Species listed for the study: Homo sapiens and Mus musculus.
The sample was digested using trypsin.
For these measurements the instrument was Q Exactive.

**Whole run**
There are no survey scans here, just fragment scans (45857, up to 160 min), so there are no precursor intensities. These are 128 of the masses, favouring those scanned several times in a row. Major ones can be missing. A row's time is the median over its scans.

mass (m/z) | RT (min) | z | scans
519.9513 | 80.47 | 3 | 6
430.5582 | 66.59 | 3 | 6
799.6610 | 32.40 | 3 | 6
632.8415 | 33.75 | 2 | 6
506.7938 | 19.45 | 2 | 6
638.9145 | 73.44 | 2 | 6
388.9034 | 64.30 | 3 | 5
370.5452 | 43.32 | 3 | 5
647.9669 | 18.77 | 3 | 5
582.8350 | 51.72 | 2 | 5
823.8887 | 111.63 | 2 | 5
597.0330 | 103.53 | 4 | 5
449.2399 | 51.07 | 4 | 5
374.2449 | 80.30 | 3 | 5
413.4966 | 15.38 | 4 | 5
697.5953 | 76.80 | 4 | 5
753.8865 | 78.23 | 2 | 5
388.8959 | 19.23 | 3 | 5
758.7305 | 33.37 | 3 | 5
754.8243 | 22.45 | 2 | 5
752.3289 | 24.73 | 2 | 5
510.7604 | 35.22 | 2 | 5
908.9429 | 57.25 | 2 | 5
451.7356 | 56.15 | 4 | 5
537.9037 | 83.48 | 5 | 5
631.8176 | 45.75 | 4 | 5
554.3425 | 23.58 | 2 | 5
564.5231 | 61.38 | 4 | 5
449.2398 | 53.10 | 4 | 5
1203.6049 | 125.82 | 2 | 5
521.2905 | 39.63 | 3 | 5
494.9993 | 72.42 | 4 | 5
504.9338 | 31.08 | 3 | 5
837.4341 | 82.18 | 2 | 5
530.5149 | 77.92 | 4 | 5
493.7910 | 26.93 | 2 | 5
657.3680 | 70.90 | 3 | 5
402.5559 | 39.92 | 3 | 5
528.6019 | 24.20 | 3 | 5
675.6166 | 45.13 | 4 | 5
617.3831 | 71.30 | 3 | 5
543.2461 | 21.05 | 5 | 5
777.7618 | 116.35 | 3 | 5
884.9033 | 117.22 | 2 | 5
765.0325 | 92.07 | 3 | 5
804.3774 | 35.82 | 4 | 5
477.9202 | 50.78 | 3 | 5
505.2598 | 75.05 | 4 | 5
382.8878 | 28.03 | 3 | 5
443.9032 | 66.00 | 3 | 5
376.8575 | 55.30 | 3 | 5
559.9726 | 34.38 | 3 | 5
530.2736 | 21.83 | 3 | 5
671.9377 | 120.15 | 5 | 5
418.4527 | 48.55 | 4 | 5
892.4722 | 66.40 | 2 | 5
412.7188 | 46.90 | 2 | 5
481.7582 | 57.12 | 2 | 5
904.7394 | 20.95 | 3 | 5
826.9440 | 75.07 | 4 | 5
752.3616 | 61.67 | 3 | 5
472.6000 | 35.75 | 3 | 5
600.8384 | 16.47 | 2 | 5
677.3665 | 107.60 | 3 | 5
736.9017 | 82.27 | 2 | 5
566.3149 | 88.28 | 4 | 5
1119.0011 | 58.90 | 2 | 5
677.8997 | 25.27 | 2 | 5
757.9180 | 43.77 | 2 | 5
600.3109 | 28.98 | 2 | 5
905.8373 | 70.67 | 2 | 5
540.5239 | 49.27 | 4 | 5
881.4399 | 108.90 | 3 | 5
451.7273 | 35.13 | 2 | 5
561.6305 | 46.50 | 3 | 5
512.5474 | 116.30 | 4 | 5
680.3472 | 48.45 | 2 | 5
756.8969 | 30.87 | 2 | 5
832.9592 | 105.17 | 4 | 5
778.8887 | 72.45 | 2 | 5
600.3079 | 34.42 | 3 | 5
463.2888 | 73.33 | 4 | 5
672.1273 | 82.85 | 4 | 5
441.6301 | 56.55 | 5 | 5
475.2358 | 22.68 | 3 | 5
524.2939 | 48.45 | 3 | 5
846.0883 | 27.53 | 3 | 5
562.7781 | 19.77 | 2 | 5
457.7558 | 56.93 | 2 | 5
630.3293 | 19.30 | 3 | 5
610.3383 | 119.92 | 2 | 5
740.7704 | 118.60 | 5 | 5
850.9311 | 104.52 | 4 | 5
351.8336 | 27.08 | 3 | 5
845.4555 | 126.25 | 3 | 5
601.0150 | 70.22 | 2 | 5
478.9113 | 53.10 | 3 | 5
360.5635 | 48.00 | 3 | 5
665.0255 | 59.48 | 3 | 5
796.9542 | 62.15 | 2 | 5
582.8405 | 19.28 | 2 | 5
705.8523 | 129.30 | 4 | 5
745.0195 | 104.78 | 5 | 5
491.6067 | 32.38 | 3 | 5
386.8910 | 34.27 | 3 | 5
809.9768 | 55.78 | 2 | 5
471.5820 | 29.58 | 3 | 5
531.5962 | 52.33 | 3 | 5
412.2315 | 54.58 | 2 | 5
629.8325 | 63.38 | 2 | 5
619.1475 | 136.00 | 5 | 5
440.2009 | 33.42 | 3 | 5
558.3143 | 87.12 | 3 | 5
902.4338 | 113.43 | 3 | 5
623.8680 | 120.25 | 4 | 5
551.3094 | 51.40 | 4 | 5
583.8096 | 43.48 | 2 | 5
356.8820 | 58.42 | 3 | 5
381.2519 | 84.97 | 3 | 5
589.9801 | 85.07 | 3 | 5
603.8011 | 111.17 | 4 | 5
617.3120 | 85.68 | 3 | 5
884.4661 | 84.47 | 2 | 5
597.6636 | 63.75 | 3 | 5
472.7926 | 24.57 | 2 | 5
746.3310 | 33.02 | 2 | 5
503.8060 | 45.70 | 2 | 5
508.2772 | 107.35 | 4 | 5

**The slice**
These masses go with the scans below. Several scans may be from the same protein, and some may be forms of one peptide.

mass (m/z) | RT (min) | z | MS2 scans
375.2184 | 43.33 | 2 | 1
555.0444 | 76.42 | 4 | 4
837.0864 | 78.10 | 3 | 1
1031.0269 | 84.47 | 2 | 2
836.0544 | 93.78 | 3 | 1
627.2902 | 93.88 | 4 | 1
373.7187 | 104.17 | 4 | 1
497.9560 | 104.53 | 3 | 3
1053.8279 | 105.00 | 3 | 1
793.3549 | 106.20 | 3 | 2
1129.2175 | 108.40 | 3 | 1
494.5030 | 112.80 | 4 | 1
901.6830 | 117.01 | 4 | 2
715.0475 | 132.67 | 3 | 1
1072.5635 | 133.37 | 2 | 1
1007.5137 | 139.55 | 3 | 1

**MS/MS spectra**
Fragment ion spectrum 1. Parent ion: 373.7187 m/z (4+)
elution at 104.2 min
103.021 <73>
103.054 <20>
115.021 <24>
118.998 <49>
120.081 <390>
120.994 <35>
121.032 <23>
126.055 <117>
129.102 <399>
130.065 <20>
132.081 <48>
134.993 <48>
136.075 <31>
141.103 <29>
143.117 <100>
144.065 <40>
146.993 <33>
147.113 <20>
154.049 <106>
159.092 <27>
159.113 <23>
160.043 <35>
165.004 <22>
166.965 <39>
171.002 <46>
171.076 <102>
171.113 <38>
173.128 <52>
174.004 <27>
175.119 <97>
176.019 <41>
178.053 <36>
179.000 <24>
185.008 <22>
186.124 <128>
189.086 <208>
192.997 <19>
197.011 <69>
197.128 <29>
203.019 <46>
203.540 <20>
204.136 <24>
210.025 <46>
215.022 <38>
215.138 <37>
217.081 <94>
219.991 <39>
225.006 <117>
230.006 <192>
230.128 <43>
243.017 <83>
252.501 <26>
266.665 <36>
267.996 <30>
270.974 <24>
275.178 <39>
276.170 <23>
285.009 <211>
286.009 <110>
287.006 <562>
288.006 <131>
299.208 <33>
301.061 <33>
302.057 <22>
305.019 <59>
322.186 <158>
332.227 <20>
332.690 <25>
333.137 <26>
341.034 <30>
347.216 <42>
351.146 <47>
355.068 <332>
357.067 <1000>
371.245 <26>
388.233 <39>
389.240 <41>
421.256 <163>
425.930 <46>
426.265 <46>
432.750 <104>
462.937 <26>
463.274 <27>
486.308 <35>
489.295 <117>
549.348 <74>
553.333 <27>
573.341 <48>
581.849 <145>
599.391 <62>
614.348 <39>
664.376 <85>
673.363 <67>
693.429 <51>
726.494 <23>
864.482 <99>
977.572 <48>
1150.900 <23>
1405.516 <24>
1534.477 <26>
Plausible peptides:
* SELGKLSLDKVFR (99%)
Annotation: 175.119 (y1+); 322.186 (y2+); 421.256 (y3+); 549.348 (y4+); 275.178 (y4++); 664.376 (y5+); 332.690 (y5++); 389.240 (y6++); 864.482 (y7+); 432.750 (y7++); 977.572 (y8+); 489.295 (y8++); 553.333 (y9++); 581.849 (y10++); 388.233 (y10+++); 425.930 (y11+++); 217.081 (b2+); 266.665 (y4-NH3++); 573.341 (y10-NH3++); 189.086 (a2+); 299.208 (int. LGK); 120.081 (Imm-F); 426.265 (y11+++ isotope)

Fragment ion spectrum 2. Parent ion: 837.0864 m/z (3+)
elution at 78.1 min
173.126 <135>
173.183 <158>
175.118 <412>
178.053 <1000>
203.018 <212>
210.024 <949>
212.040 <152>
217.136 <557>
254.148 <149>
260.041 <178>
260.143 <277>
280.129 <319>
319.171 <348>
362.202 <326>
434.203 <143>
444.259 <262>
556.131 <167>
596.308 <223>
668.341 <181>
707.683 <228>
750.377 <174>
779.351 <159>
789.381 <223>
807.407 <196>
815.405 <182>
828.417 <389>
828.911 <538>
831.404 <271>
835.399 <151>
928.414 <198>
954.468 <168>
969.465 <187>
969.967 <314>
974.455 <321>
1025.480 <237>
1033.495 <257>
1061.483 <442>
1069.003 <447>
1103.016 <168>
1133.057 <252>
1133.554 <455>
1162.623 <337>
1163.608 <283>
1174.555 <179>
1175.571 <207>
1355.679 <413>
Plausible peptides:
* IMKAQAYQTGKDISTNYYASQK (90%)
Annotation: 362.202 (y3+); 596.308 (y5+); 974.455 (y8+); 1061.483 (y9+); 1174.555 (y10+); 969.465 (y17++); 1033.495 (y18++); 1069.003 (y19++); 1133.057 (y20++); 444.259 (b4+); 668.341 (b12++); 789.381 (b7-NH3+); 217.136 (a2+); 831.404 (precursor-NH3+++); 434.203 (int. AQAY); 969.967 (y17++ isotope); 1133.554 (y20++ isotope)

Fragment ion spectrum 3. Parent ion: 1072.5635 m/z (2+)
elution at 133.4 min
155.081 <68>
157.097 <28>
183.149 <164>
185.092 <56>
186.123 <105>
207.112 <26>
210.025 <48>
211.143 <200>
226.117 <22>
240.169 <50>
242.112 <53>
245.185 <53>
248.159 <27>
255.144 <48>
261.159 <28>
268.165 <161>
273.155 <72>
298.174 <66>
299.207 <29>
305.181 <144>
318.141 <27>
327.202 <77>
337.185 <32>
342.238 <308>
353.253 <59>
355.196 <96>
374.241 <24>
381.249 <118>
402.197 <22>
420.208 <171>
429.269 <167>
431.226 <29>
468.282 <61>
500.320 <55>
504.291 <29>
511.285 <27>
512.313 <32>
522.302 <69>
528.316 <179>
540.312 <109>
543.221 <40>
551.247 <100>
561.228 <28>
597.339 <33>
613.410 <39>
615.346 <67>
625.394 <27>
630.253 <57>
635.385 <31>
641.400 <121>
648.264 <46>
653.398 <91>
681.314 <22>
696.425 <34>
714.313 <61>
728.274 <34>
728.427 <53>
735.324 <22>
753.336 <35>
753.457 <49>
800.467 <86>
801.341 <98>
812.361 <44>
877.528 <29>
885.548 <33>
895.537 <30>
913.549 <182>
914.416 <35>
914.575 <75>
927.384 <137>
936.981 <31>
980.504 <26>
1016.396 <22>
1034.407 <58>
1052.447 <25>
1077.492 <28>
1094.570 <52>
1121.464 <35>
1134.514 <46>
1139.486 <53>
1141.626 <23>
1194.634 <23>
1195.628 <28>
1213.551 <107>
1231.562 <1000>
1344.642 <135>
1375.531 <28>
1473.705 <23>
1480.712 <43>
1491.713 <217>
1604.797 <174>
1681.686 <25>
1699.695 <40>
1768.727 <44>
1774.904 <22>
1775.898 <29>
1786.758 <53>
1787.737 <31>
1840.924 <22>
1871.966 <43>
Plausible peptides:
* GKSPGIIFIPGYLSYMN[Deamidated]GTK (99%)
Annotation: 248.159 (y2+); 305.181 (y3+); 420.208 (y4+); 551.247 (y5+); 714.313 (y6+); 801.341 (y7+); 1077.492 (y9+); 1134.514 (y10+); 1231.562 (y11+); 1344.642 (y12+); 1491.713 (y13+); 1604.797 (y14+); 1774.904 (y16+); 1871.966 (y17+); 186.123 (b2+); 273.155 (b3+); 540.312 (b6+); 653.398 (b7+); 800.467 (b8+); 913.549 (b9+); 402.197 (y4-H2O+); 1213.551 (y11-H2O+); 1473.705 (y13-H2O+); 255.144 (b3-H2O+); 522.302 (b6-H2O+); 635.385 (b7-H2O+); 895.537 (b9-H2O+); 885.548 (a9+); 155.081 (int. PG); 157.097 (int. SP-CO); 183.149 (int. IP-CO); 185.092 (int. SP); 211.143 (int. IP); 242.112 (int. SPG); 261.159 (int. IF); 268.165 (int. PGI); 355.196 (int. SPGI); 374.241 (int. IIF); 381.249 (int. PGII); 431.226 (int. IPGY); 528.316 (int. PGIIF); 641.400 (int. PGIIFI); 1775.898 (y16+ isotope)

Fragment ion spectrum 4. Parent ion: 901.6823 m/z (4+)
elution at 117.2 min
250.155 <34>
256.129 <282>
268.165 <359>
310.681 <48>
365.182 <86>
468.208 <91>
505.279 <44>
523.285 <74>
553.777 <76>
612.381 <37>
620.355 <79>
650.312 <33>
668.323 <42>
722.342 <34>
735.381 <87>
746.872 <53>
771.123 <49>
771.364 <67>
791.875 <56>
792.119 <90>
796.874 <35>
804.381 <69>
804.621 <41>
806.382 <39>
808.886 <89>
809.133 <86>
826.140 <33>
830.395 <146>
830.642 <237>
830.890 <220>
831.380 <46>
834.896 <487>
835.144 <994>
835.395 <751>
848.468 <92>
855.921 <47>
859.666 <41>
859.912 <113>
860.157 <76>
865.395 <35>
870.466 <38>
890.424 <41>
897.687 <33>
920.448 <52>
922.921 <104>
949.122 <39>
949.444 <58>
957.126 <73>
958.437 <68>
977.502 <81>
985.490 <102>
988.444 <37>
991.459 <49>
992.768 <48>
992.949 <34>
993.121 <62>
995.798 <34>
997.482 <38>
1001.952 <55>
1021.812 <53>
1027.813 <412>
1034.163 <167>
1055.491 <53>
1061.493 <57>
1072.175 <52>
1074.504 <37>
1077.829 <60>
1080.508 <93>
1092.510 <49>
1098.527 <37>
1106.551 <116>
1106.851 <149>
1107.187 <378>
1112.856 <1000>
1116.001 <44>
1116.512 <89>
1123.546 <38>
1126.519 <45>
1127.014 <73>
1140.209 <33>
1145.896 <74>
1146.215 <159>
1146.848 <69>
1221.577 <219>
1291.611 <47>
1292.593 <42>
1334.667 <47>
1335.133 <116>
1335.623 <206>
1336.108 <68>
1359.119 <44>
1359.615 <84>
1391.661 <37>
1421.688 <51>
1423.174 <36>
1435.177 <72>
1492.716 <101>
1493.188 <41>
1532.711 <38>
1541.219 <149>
Plausible peptides:
* APVPGTPDSLSSGSSRDVQGTDASLDEELDRVKMS (99%)
Annotation: 365.182 (y3+); 620.355 (y5+); 310.681 (y5++); 848.468 (y7+); 977.502 (y8+); 1106.551 (y9+); 553.777 (y9++); 1221.577 (y10+); 1334.667 (y11+); 1421.688 (y12+); 1492.716 (y13+); 746.872 (y13++); 804.381 (y14++); 1291.611 (y24++); 1335.133 (y25++); 890.424 (y25+++); 1391.661 (y26++); 957.126 (y27+++); 1541.219 (y29++); 1027.813 (y29+++); 1061.493 (y30+++); 1112.856 (y32+++); 834.896 (y32++++); 1145.896 (y33+++); 859.666 (y33++++); 268.165 (b3+); 523.285 (b6+); 735.381 (b8+); 806.382 (b17++); 855.921 (b18++); 1435.177 (b29++); 1080.508 (b32+++); 1123.546 (y20-H2O++); 1532.711 (y29-NH3++); 250.155 (b3-H2O+); 505.279 (b6-H2O+); 1126.519 (b24-H2O++); 1127.014 (b24-NH3++); 256.129 (int. PGT); 468.208 (int. PGTPD); 835.144 (y32++++ isotope); 835.395 (y32++++ 2nd isotope); 859.912 (y33++++ isotope); 860.157 (y33++++ 2nd isotope); 1335.623 (y25++ isotope)

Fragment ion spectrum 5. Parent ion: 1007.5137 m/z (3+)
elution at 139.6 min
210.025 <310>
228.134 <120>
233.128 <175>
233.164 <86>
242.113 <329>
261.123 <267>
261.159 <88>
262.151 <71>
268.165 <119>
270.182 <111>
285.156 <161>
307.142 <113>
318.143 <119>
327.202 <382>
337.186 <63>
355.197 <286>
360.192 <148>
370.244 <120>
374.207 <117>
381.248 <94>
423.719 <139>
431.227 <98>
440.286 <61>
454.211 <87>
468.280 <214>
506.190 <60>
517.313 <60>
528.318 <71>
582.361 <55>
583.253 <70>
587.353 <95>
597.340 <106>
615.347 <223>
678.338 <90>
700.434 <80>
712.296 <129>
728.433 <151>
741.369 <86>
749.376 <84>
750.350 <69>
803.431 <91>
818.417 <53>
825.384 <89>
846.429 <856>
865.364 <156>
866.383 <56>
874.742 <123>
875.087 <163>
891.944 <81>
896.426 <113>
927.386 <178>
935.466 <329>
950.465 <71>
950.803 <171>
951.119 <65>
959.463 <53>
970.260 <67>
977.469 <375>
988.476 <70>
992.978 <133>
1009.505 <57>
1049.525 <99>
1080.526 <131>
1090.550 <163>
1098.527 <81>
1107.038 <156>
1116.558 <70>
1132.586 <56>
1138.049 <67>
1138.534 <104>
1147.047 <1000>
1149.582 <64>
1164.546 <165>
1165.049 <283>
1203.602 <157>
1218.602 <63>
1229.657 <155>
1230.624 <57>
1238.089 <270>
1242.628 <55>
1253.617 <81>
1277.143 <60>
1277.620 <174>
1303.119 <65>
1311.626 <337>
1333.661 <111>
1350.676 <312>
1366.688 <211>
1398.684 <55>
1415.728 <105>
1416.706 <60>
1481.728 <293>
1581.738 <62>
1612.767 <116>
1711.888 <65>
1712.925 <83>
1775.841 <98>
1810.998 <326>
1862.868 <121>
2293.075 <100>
Plausible peptides:
* SPGIIFIPGYLSYMN[Deamidated]GTKALAIEEFC[Carbamidomethyl]K (99%)
Annotation: 307.142 (y2+); 454.211 (y3+); 583.253 (y4+); 712.296 (y5+); 825.384 (y6+); 896.426 (y7+); 1009.505 (y8+); 1080.526 (y9+); 1366.688 (y12+); 1481.728 (y13+); 741.369 (y13++); 1612.767 (y14+); 1775.841 (y15+); 1862.868 (y16+); 988.476 (y17++); 1098.527 (y19++); 2293.075 (y20+); 1147.047 (y20++); 1203.602 (y21++); 1333.661 (y23++); 242.113 (b3+); 355.197 (b4+); 468.280 (b5+); 615.347 (b6+); 728.433 (b7+); 1138.049 (y20-H2O++); 1138.534 (y20-NH3++); 337.186 (b4-H2O+); 597.340 (b6-H2O+); 327.202 (a4+); 440.286 (a5+); 587.353 (a6+); 700.434 (a7+); 268.165 (int. PGI); 318.143 (int. PGY); 381.248 (int. PGII); 431.227 (int. IPGY); 528.318 (int. PGIIF)

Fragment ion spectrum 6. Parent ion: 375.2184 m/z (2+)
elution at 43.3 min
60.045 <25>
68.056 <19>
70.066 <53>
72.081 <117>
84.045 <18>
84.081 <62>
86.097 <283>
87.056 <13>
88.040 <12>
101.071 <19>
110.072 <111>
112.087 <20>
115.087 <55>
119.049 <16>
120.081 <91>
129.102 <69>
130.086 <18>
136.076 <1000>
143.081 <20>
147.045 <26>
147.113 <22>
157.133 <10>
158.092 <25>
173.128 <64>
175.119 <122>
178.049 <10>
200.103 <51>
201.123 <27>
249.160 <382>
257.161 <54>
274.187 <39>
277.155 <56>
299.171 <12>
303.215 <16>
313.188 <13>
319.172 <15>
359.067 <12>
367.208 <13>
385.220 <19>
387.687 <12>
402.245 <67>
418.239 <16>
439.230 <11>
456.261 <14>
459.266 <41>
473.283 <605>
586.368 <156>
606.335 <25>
Plausible peptides:
* LYAIGGR (25%)
* IYALGGR (25%)
* LYALGGR (25%)
Leucine and isoleucine cannot be told apart here.
Annotation (best match): 175.119 (y1+); 402.245 (y4+); 473.283 (y5+); 277.155 (b2+); 158.092 (y1-NH3+); 385.220 (y4-NH3+); 456.261 (y5-NH3+); 249.160 (a2+); 299.171 (int. AIGG); 86.097 (Imm-L/I); 112.087 (Imm-R-NH3); 136.076 (Imm-Y)

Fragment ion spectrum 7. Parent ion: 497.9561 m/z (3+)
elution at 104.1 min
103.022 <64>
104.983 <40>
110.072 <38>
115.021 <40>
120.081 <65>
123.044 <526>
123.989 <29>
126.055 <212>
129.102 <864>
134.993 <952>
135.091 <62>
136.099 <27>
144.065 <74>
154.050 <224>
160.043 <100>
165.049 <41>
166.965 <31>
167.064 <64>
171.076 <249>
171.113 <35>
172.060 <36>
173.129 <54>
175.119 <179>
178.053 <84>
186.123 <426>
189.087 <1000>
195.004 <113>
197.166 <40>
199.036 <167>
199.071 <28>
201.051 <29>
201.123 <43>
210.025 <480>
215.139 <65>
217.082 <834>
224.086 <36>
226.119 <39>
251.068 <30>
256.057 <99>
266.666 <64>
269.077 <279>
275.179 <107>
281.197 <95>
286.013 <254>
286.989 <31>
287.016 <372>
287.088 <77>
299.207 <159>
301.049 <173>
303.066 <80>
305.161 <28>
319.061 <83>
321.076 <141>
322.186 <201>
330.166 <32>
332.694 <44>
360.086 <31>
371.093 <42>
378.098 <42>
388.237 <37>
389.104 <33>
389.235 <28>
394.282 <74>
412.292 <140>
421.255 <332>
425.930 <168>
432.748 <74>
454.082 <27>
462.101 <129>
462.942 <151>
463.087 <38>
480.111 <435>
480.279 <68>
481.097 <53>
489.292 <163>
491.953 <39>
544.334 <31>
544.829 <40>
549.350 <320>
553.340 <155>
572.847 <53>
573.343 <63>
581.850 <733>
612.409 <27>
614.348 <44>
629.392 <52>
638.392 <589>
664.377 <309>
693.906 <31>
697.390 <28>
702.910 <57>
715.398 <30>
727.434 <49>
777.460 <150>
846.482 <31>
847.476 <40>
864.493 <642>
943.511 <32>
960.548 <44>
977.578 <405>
The same neutral mass as scan 1, in a different charge state and at about the same time. Recurring here: scan 1's y7+, y7++, y8+, y8++, y9++, y10++, y10+++ and y11+++.
Plausible peptides:
* SELGKLSLDKVFR (99%)
Annotation: 175.119 (y1+); 322.186 (y2+); 421.255 (y3+); 549.350 (y4+); 275.179 (y4++); 664.377 (y5+); 332.694 (y5++); 777.460 (y6+); 389.235 (y6++); 864.493 (y7+); 432.748 (y7++); 977.578 (y8+); 489.292 (y8++); 553.340 (y9++); 581.850 (y10++); 388.237 (y10+++); 638.392 (y11++); 425.930 (y11+++); 702.910 (y12++); 217.082 (b2+); 330.166 (b3+); 715.398 (b7+); 943.511 (b9+); 305.161 (y2-NH3+); 266.666 (y4-NH3++); 846.482 (y7-H2O+); 960.548 (y8-NH3+); 544.334 (y9-H2O++); 544.829 (y9-NH3++); 572.847 (y10-H2O++); 573.343 (y10-NH3++); 629.392 (y11-H2O++); 693.906 (y12-H2O++); 199.071 (b2-H2O+); 697.390 (b7-H2O+); 189.087 (a2+); 491.953 (precursor-H2O+++); 171.113 (int. LG); 173.129 (int. LS-CO); 186.123 (int. GK); 201.123 (int. LS); 299.207 (int. LGK); 412.292 (int. LGKL); 120.081 (Imm-F)

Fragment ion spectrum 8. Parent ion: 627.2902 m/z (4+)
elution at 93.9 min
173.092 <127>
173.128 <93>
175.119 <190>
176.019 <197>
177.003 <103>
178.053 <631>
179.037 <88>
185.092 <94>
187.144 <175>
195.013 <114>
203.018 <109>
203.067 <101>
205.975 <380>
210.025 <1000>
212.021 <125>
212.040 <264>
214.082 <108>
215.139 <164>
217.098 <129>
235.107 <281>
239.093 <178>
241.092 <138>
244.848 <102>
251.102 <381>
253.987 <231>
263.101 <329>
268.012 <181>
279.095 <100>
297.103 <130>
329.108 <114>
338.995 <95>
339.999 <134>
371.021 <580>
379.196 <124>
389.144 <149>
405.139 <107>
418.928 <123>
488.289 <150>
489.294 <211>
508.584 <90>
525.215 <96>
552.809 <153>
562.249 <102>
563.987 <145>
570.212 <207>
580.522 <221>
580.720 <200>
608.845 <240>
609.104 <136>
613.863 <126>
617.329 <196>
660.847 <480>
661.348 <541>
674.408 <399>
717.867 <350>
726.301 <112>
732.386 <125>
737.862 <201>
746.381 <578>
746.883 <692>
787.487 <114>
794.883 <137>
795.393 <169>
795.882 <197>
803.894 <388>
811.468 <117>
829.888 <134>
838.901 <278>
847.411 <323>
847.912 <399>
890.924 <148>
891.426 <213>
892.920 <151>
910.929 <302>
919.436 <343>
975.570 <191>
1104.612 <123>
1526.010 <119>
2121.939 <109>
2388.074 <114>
Plausible peptides:
* FDYSGVGSSDGNSEESTLGKWRK (99%)
Annotation: 489.294 (y3+); 674.408 (y5+); 787.487 (y6+); 975.570 (y8+); 488.289 (y8++); 1104.612 (y9+); 552.809 (y9++); 617.329 (y10++); 660.847 (y11++); 717.867 (y12++); 746.381 (y13++); 803.894 (y14++); 847.411 (y15++); 890.924 (y16++); 919.436 (y17++); 263.101 (b2+); 570.212 (b5+); 726.301 (b7+); 737.862 (y13-NH3++); 794.883 (y14-H2O++); 838.901 (y15-NH3++); 910.929 (y17-NH3++); 235.107 (a2+); 661.348 (y11++ isotope); 746.883 (y13++ isotope); 847.912 (y15++ isotope); 891.426 (y16++ isotope)

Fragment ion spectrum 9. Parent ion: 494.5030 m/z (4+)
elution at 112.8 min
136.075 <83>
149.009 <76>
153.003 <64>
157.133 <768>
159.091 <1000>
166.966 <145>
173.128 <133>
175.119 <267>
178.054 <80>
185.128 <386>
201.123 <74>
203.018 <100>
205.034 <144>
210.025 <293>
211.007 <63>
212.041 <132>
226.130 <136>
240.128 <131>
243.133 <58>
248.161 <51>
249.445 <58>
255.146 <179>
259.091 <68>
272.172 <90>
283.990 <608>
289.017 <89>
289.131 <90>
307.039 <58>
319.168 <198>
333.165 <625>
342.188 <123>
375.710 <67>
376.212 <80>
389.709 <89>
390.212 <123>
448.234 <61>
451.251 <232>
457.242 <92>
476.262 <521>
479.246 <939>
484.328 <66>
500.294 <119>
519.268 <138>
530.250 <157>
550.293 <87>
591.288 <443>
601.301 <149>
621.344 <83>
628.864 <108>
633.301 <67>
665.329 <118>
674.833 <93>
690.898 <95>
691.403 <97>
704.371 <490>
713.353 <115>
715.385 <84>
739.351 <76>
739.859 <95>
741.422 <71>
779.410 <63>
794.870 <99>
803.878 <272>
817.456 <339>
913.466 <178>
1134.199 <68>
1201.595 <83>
Plausible peptides:
* ALAIEEFC[Carbamidomethyl]KSLGHAC[Carbamidomethyl]IR (99%)
Annotation: 175.119 (y1+); 448.234 (y3+); 519.268 (y4+); 713.353 (y6+); 913.466 (y8+); 457.242 (y8++); 1201.595 (y10+); 601.301 (y10++); 674.833 (y11++); 739.351 (y12++); 803.878 (y13++); 185.128 (b2+); 794.870 (y13-H2O++); 157.133 (a2+); 739.859 (y12++ isotope)

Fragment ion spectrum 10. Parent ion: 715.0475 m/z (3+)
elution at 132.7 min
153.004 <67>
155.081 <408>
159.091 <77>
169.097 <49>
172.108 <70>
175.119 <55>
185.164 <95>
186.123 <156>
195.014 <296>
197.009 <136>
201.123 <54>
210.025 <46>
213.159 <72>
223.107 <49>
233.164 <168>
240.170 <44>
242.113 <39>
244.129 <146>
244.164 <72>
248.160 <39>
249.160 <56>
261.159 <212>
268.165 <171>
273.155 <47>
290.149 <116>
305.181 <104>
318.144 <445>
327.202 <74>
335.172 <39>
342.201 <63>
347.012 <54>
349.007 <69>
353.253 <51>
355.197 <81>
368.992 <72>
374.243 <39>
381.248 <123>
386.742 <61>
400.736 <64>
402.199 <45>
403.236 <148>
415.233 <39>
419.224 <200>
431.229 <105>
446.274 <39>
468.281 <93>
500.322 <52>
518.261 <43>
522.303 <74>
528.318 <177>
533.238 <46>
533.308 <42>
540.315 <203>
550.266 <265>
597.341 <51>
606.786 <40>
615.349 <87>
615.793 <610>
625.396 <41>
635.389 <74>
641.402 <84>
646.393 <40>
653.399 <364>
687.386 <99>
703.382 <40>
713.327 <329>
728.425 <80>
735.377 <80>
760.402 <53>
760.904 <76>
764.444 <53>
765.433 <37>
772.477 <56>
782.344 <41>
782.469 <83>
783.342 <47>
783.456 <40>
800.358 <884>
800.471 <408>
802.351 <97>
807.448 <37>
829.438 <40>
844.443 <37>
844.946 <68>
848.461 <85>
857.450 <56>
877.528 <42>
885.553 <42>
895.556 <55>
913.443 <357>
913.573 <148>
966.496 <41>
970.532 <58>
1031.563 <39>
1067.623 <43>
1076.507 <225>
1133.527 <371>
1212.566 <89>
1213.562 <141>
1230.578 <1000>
Compared with scan 3, the neutral mass is about 0.99 Da lighter. Shared peaks include that scan's b2+, b3+, b6+, b7+, b8+, y2+ and y3+. Shifted by that mass: scan 3's y4+ to 419.224, y5+ to 550.266, y6+ to 713.327, y7+ to 800.358, y9+ to 1076.507.
Plausible peptides:
* GKSPGIIFIPGYLSYMNGTK (99%)
Annotation: 248.160 (y2+); 305.181 (y3+); 419.224 (y4+); 550.266 (y5+); 713.327 (y6+); 800.358 (y7+); 913.443 (y8+); 1076.507 (y9+); 1133.527 (y10+); 1230.578 (y11+); 615.793 (y11++); 186.123 (b2+); 273.155 (b3+); 540.315 (b6+); 653.399 (b7+); 327.202 (b7++); 800.471 (b8+); 400.736 (b8++); 1067.623 (b11+); 402.199 (y4-NH3+); 533.238 (y5-NH3+); 782.344 (y7-H2O+); 1212.566 (y11-H2O+); 1213.562 (y11-NH3+); 606.786 (y11-H2O++); 169.097 (b2-NH3+); 522.303 (b6-H2O+); 635.389 (b7-H2O+); 155.081 (int. PG); 201.123 (int. LS); 233.164 (int. IF-CO); 242.113 (int. SPG); 261.159 (int. IF); 268.165 (int. PGI); 318.144 (int. PGY); 355.197 (int. SPGI); 374.243 (int. IIF); 381.248 (int. PGII); 415.233 (int. FIPG); 431.229 (int. IPGY); 518.261 (int. PGYLS); 528.318 (int. PGIIF); 641.402 (int. PGIIFI)

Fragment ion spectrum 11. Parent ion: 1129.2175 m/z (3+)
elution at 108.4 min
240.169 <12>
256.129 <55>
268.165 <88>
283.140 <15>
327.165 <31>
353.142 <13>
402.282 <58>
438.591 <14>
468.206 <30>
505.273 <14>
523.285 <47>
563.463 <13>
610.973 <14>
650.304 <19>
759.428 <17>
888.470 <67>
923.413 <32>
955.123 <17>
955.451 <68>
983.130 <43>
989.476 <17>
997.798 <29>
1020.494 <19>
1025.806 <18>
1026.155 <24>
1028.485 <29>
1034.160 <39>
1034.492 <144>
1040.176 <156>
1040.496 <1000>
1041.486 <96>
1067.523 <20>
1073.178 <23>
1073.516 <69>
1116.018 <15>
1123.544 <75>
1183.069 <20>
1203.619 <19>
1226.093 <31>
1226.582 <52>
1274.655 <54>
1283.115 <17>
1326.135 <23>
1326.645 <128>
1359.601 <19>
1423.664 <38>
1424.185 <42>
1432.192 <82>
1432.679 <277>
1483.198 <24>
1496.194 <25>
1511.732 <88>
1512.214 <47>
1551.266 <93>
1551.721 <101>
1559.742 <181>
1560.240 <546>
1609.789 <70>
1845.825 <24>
Compared with scan 4, this peptide measures about 218.07 Da lighter. Recurring here: scan 4's b3+ and b6+. Shifted by that mass: scan 4's y5+ to 402.282 (y3+ here), y8+ to 759.428 (y6+ here), y9+ to 888.470 (y7+ here), y12+ to 1203.619 (y10+ here), y13+ to 1274.655 (y11+ here).
Plausible peptides:
* APVPGTPDSLSSGSSRDVQGTDASLDEELDRVK (90%)
Annotation: 402.282 (y3+); 759.428 (y6+); 888.470 (y7+); 1203.619 (y10+); 1274.655 (y11+); 1226.093 (y23++); 1326.135 (y25++); 1432.192 (y27++); 1559.742 (y30++); 1073.178 (y31+++); 268.165 (b3+); 523.285 (b6+); 1423.664 (y27-NH3++); 505.273 (b6-H2O+); 1183.069 (b25-H2O++); 240.169 (a3+); 1123.544 (precursor-NH3+++); 1073.516 (y31+++ isotope); 1560.240 (y30++ isotope)

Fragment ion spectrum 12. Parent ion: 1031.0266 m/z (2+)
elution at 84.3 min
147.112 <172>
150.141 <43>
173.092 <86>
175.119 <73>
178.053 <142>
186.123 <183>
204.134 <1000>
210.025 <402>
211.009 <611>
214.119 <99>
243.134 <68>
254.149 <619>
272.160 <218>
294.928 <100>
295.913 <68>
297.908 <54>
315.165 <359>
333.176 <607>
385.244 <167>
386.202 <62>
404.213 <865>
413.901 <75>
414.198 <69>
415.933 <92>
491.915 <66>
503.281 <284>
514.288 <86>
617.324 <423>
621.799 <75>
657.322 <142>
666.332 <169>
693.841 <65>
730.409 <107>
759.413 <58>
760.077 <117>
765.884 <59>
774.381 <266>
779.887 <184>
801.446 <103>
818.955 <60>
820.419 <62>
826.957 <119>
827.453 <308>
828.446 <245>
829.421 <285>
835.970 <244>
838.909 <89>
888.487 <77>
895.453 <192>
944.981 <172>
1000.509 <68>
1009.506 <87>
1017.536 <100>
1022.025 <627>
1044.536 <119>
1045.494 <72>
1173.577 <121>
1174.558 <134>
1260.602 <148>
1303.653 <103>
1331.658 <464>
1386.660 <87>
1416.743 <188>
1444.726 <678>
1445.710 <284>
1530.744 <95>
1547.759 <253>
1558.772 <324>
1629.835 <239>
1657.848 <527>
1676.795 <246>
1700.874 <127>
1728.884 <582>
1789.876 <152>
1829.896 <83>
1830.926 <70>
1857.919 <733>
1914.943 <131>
Plausible peptides:
* ATVLESEGTRESAINVAEGK (99%)
Annotation: 147.112 (y1+); 204.134 (y2+); 333.176 (y3+); 404.213 (y4+); 503.281 (y5+); 617.324 (y6+); 730.409 (y7+); 801.446 (y8+); 888.487 (y9+); 1547.759 (y15+); 774.381 (y15++); 1676.795 (y16+); 838.909 (y16++); 1789.876 (y17+); 895.453 (y17++); 944.981 (y18++); 173.092 (b2+); 272.160 (b3+); 385.244 (b4+); 514.288 (b5+); 1044.536 (b10+); 1173.577 (b11+); 1260.602 (b12+); 1331.658 (b13+); 666.332 (b13++); 1444.726 (b14+); 1558.772 (b15+); 779.887 (b15++); 1657.848 (b16+); 829.421 (b16++); 1728.884 (b17+); 1857.919 (b18+); 1914.943 (b19+); 186.123 (y2-H2O+); 315.165 (y3-H2O+); 386.202 (y4-H2O+); 1530.744 (y15-NH3+); 765.884 (y15-NH3++); 254.149 (b3-H2O+); 621.799 (b12-H2O++); 657.322 (b13-H2O++); 820.419 (b16-H2O++); 1303.653 (a13+); 1629.835 (a16+); 1700.874 (a17+); 1022.025 (precursor-H2O++); 214.119 (int. NV); 243.134 (int. LE); 414.198 (int. NVAE)

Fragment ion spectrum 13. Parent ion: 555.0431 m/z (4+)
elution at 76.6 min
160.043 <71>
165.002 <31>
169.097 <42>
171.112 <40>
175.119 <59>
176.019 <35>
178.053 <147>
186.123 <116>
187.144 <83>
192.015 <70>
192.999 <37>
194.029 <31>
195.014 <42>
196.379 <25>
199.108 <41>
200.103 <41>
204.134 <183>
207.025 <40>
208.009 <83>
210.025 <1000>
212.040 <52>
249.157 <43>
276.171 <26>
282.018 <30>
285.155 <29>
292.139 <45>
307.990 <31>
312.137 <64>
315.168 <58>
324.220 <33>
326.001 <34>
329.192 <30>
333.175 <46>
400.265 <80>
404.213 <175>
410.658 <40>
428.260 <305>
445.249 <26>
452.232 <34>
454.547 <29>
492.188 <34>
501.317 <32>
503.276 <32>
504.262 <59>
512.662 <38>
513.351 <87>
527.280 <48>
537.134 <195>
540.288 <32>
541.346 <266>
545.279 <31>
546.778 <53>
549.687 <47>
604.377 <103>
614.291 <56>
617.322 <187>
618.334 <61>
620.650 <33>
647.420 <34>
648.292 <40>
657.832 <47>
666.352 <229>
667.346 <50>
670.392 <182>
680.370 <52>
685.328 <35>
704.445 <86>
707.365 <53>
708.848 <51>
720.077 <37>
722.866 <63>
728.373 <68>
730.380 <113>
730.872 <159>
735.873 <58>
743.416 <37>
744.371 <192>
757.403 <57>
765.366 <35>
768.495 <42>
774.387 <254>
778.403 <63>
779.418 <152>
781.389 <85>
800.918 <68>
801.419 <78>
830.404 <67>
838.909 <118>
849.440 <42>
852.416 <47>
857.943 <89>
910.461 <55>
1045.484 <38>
Relative to scan 12, the neutral mass is about 156.10 Da heavier. Shared peaks include that scan's y2+, y3+, y4+, y5+, y6+, y15++ and y16++. Moved by the same mass, divided by the ion's charge: that scan's b2+ to 329.192 (b3+ here), b3+ to 428.260 (b4+ here), b4+ to 541.346 (b5+ here), b5+ to 670.392 (b6+ here), b13++ to 744.371 (b14++ here).
Plausible peptides:
* RATVLESEGTRESAINVAEGK (99%)
Annotation: 204.134 (y2+); 333.175 (y3+); 404.213 (y4+); 503.276 (y5+); 617.322 (y6+); 666.352 (y13++); 730.872 (y14++); 774.387 (y15++); 838.909 (y16++); 329.192 (b3+); 428.260 (b4+); 541.346 (b5+); 670.392 (b6+); 708.848 (b13++); 744.371 (b14++); 800.918 (b15++); 857.943 (b16++); 186.123 (y2-H2O+); 315.168 (y3-H2O+); 657.832 (y13-NH3++); 765.366 (y15-H2O++); 830.404 (y16-NH3++); 735.873 (b14-NH3++); 849.440 (b16-NH3++); 400.265 (a4+); 513.351 (a5+); 285.155 (int. NVA); 801.419 (b15++ isotope)

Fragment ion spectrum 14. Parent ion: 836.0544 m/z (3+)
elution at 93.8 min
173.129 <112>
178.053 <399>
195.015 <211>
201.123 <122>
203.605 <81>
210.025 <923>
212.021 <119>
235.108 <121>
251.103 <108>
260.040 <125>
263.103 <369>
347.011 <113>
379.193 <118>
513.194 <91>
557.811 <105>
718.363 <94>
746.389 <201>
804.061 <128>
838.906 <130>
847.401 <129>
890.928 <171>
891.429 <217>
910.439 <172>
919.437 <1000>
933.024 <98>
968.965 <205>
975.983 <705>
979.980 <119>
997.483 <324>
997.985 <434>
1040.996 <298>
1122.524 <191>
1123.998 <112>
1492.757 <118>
The same neutral mass as scan 8, at another charge and at about the same time. Recurring here: scan 8's b2+, y13++, y15++, y16++ and y17++.
Plausible peptides:
* FDYSGVGSSDGNSEESTLGKWRK (90%)
Annotation: 746.389 (y13++); 847.401 (y15++); 890.928 (y16++); 919.437 (y17++); 968.965 (y18++); 997.483 (y19++); 1040.996 (y20++); 1122.524 (y21++); 263.103 (b2+); 513.194 (b4+); 838.906 (y15-NH3++); 910.439 (y17-H2O++); 235.108 (a2+); 251.103 (int. YS); 891.429 (y16++ isotope); 997.985 (y19++ isotope)

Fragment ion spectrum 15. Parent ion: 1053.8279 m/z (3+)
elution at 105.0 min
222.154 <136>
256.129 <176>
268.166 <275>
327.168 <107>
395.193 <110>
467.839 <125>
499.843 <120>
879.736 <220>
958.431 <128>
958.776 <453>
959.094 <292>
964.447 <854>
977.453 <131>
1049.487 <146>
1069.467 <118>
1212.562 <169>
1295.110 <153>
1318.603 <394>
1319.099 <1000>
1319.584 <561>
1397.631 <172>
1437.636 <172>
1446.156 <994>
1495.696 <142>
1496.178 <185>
Plausible peptides:
* APVPGTPDSLSSGSSRDVQGTDASLDEELDR at M+1 (60%)
Annotation: 1212.562 (y23++); 1318.603 (y25++); 1397.631 (y27++); 1446.156 (y28++); 964.447 (y28+++); 1495.696 (y29++); 268.166 (b3+); 256.129 (int. PGT); 1319.099 (y25++ isotope)

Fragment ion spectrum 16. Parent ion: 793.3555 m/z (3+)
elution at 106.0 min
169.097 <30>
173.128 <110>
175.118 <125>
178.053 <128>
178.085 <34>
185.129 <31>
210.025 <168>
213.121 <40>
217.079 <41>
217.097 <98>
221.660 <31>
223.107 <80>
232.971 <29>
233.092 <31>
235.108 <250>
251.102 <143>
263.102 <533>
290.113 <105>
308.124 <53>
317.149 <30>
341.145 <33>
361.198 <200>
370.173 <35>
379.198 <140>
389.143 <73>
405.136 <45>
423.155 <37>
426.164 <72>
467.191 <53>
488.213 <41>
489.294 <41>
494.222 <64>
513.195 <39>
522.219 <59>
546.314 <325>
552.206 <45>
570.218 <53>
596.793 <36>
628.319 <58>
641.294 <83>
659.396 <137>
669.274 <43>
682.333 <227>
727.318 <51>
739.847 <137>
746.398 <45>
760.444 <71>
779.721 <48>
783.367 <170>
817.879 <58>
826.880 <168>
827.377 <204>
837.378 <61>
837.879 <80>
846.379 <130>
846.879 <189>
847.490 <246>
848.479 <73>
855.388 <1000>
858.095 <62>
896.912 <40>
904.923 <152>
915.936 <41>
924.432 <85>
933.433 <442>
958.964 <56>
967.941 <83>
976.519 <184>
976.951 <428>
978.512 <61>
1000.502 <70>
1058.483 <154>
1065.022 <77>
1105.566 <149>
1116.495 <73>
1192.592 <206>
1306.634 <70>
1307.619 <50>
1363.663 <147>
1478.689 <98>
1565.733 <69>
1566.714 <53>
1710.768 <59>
Against scan 8, this peptide measures about 128.09 Da lighter. Recurring here: scan 8's b2+ and b5+. Shifted by that mass, divided by the ion's charge: that scan's y3+ to 361.198 (y2+ here), y5+ to 546.314 (y4+ here), y6+ to 659.396 (y5+ here), y9+ to 976.519 (y8+ here), y11++ to 596.793 (y10++ here).
Plausible peptides:
* FDYSGVGSSDGNSEESTLGKWR (99%)
Annotation: 175.118 (y1+); 361.198 (y2+); 489.294 (y3+); 546.314 (y4+); 659.396 (y5+); 760.444 (y6+); 976.519 (y8+); 1105.566 (y9+); 1192.592 (y10+); 596.793 (y10++); 1306.634 (y11+); 1363.663 (y12+); 682.333 (y12++); 1478.689 (y13+); 739.847 (y13++); 1565.733 (y14+); 783.367 (y14++); 826.880 (y15++); 855.388 (y16++); 904.923 (y17++); 933.433 (y18++); 976.951 (y19++); 1058.483 (y20++); 263.102 (b2+); 426.164 (b3+); 513.195 (b4+); 570.218 (b5+); 817.879 (y15-H2O++); 846.379 (y16-H2O++); 846.879 (y16-NH3++); 924.432 (y18-H2O++); 967.941 (y19-H2O++); 552.206 (b5-H2O+); 235.108 (a2+); 223.107 (int. YS-CO); 233.092 (int. YS-H2O); 251.102 (int. YS); 290.113 (int. YSG-H2O); 308.124 (int. YSG); 827.377 (y15++ isotope)

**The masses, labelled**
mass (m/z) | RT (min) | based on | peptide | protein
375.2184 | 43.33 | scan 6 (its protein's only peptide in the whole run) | LYAIGGR (only a guess) | KLHL4 (or a close relative), if the peptide is right (rests on one peptide)
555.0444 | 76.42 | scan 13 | RATVLESEGTRESAINVAEGK | STOML2
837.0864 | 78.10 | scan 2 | IMKAQAYQTGKDISTNYYASQK | HSP90B1
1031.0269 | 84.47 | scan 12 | ATVLESEGTRESAINVAEGK | STOML2
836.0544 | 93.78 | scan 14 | FDYSGVGSSDGNSEESTLGKWRK | ABHD10
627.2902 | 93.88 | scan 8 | FDYSGVGSSDGNSEESTLGKWRK | ABHD10
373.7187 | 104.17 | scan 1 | SELGKLSLDKVFR | STOML2
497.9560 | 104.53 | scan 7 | SELGKLSLDKVFR | STOML2
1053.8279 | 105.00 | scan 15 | APVPGTPDSLSSGSSRDVQGTDASLDEELDR at M+1 (uncertain) | STOML2, if the peptide is right
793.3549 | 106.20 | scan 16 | FDYSGVGSSDGNSEESTLGKWR | ABHD10
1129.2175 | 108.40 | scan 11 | APVPGTPDSLSSGSSRDVQGTDASLDEELDRVK | STOML2
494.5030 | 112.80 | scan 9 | ALAIEEFC[Carbamidomethyl]KSLGHAC[Carbamidomethyl]IR | ABHD10
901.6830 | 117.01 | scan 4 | APVPGTPDSLSSGSSRDVQGTDASLDEELDRVKMS | STOML2
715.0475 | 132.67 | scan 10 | GKSPGIIFIPGYLSYMNGTK | ABHD10
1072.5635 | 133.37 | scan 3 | GKSPGIIFIPGYLSYMN[Deamidated]GTK | ABHD10
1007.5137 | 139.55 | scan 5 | SPGIIFIPGYLSYMN[Deamidated]GTKALAIEEFC[Carbamidomethyl]K | ABHD10

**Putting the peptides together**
- Scans 1, 4, 7, 11, 12 and 13: 5 peptides of Stomatin-like protein 2, mitochondrial (STOML2, Q9UJZ1). These scans cover residues 136-148, 201-221 and 322-356 of its 356 residues. Scan 15 may belong here too.
- Scans 3, 5, 8, 9, 10, 14 and 16: 5 peptides of Palmitoyl-protein thioesterase ABHD10, mitochondrial (ABHD10, Q9NUJ1). These scans cover residues 73-132 of its 306 residues.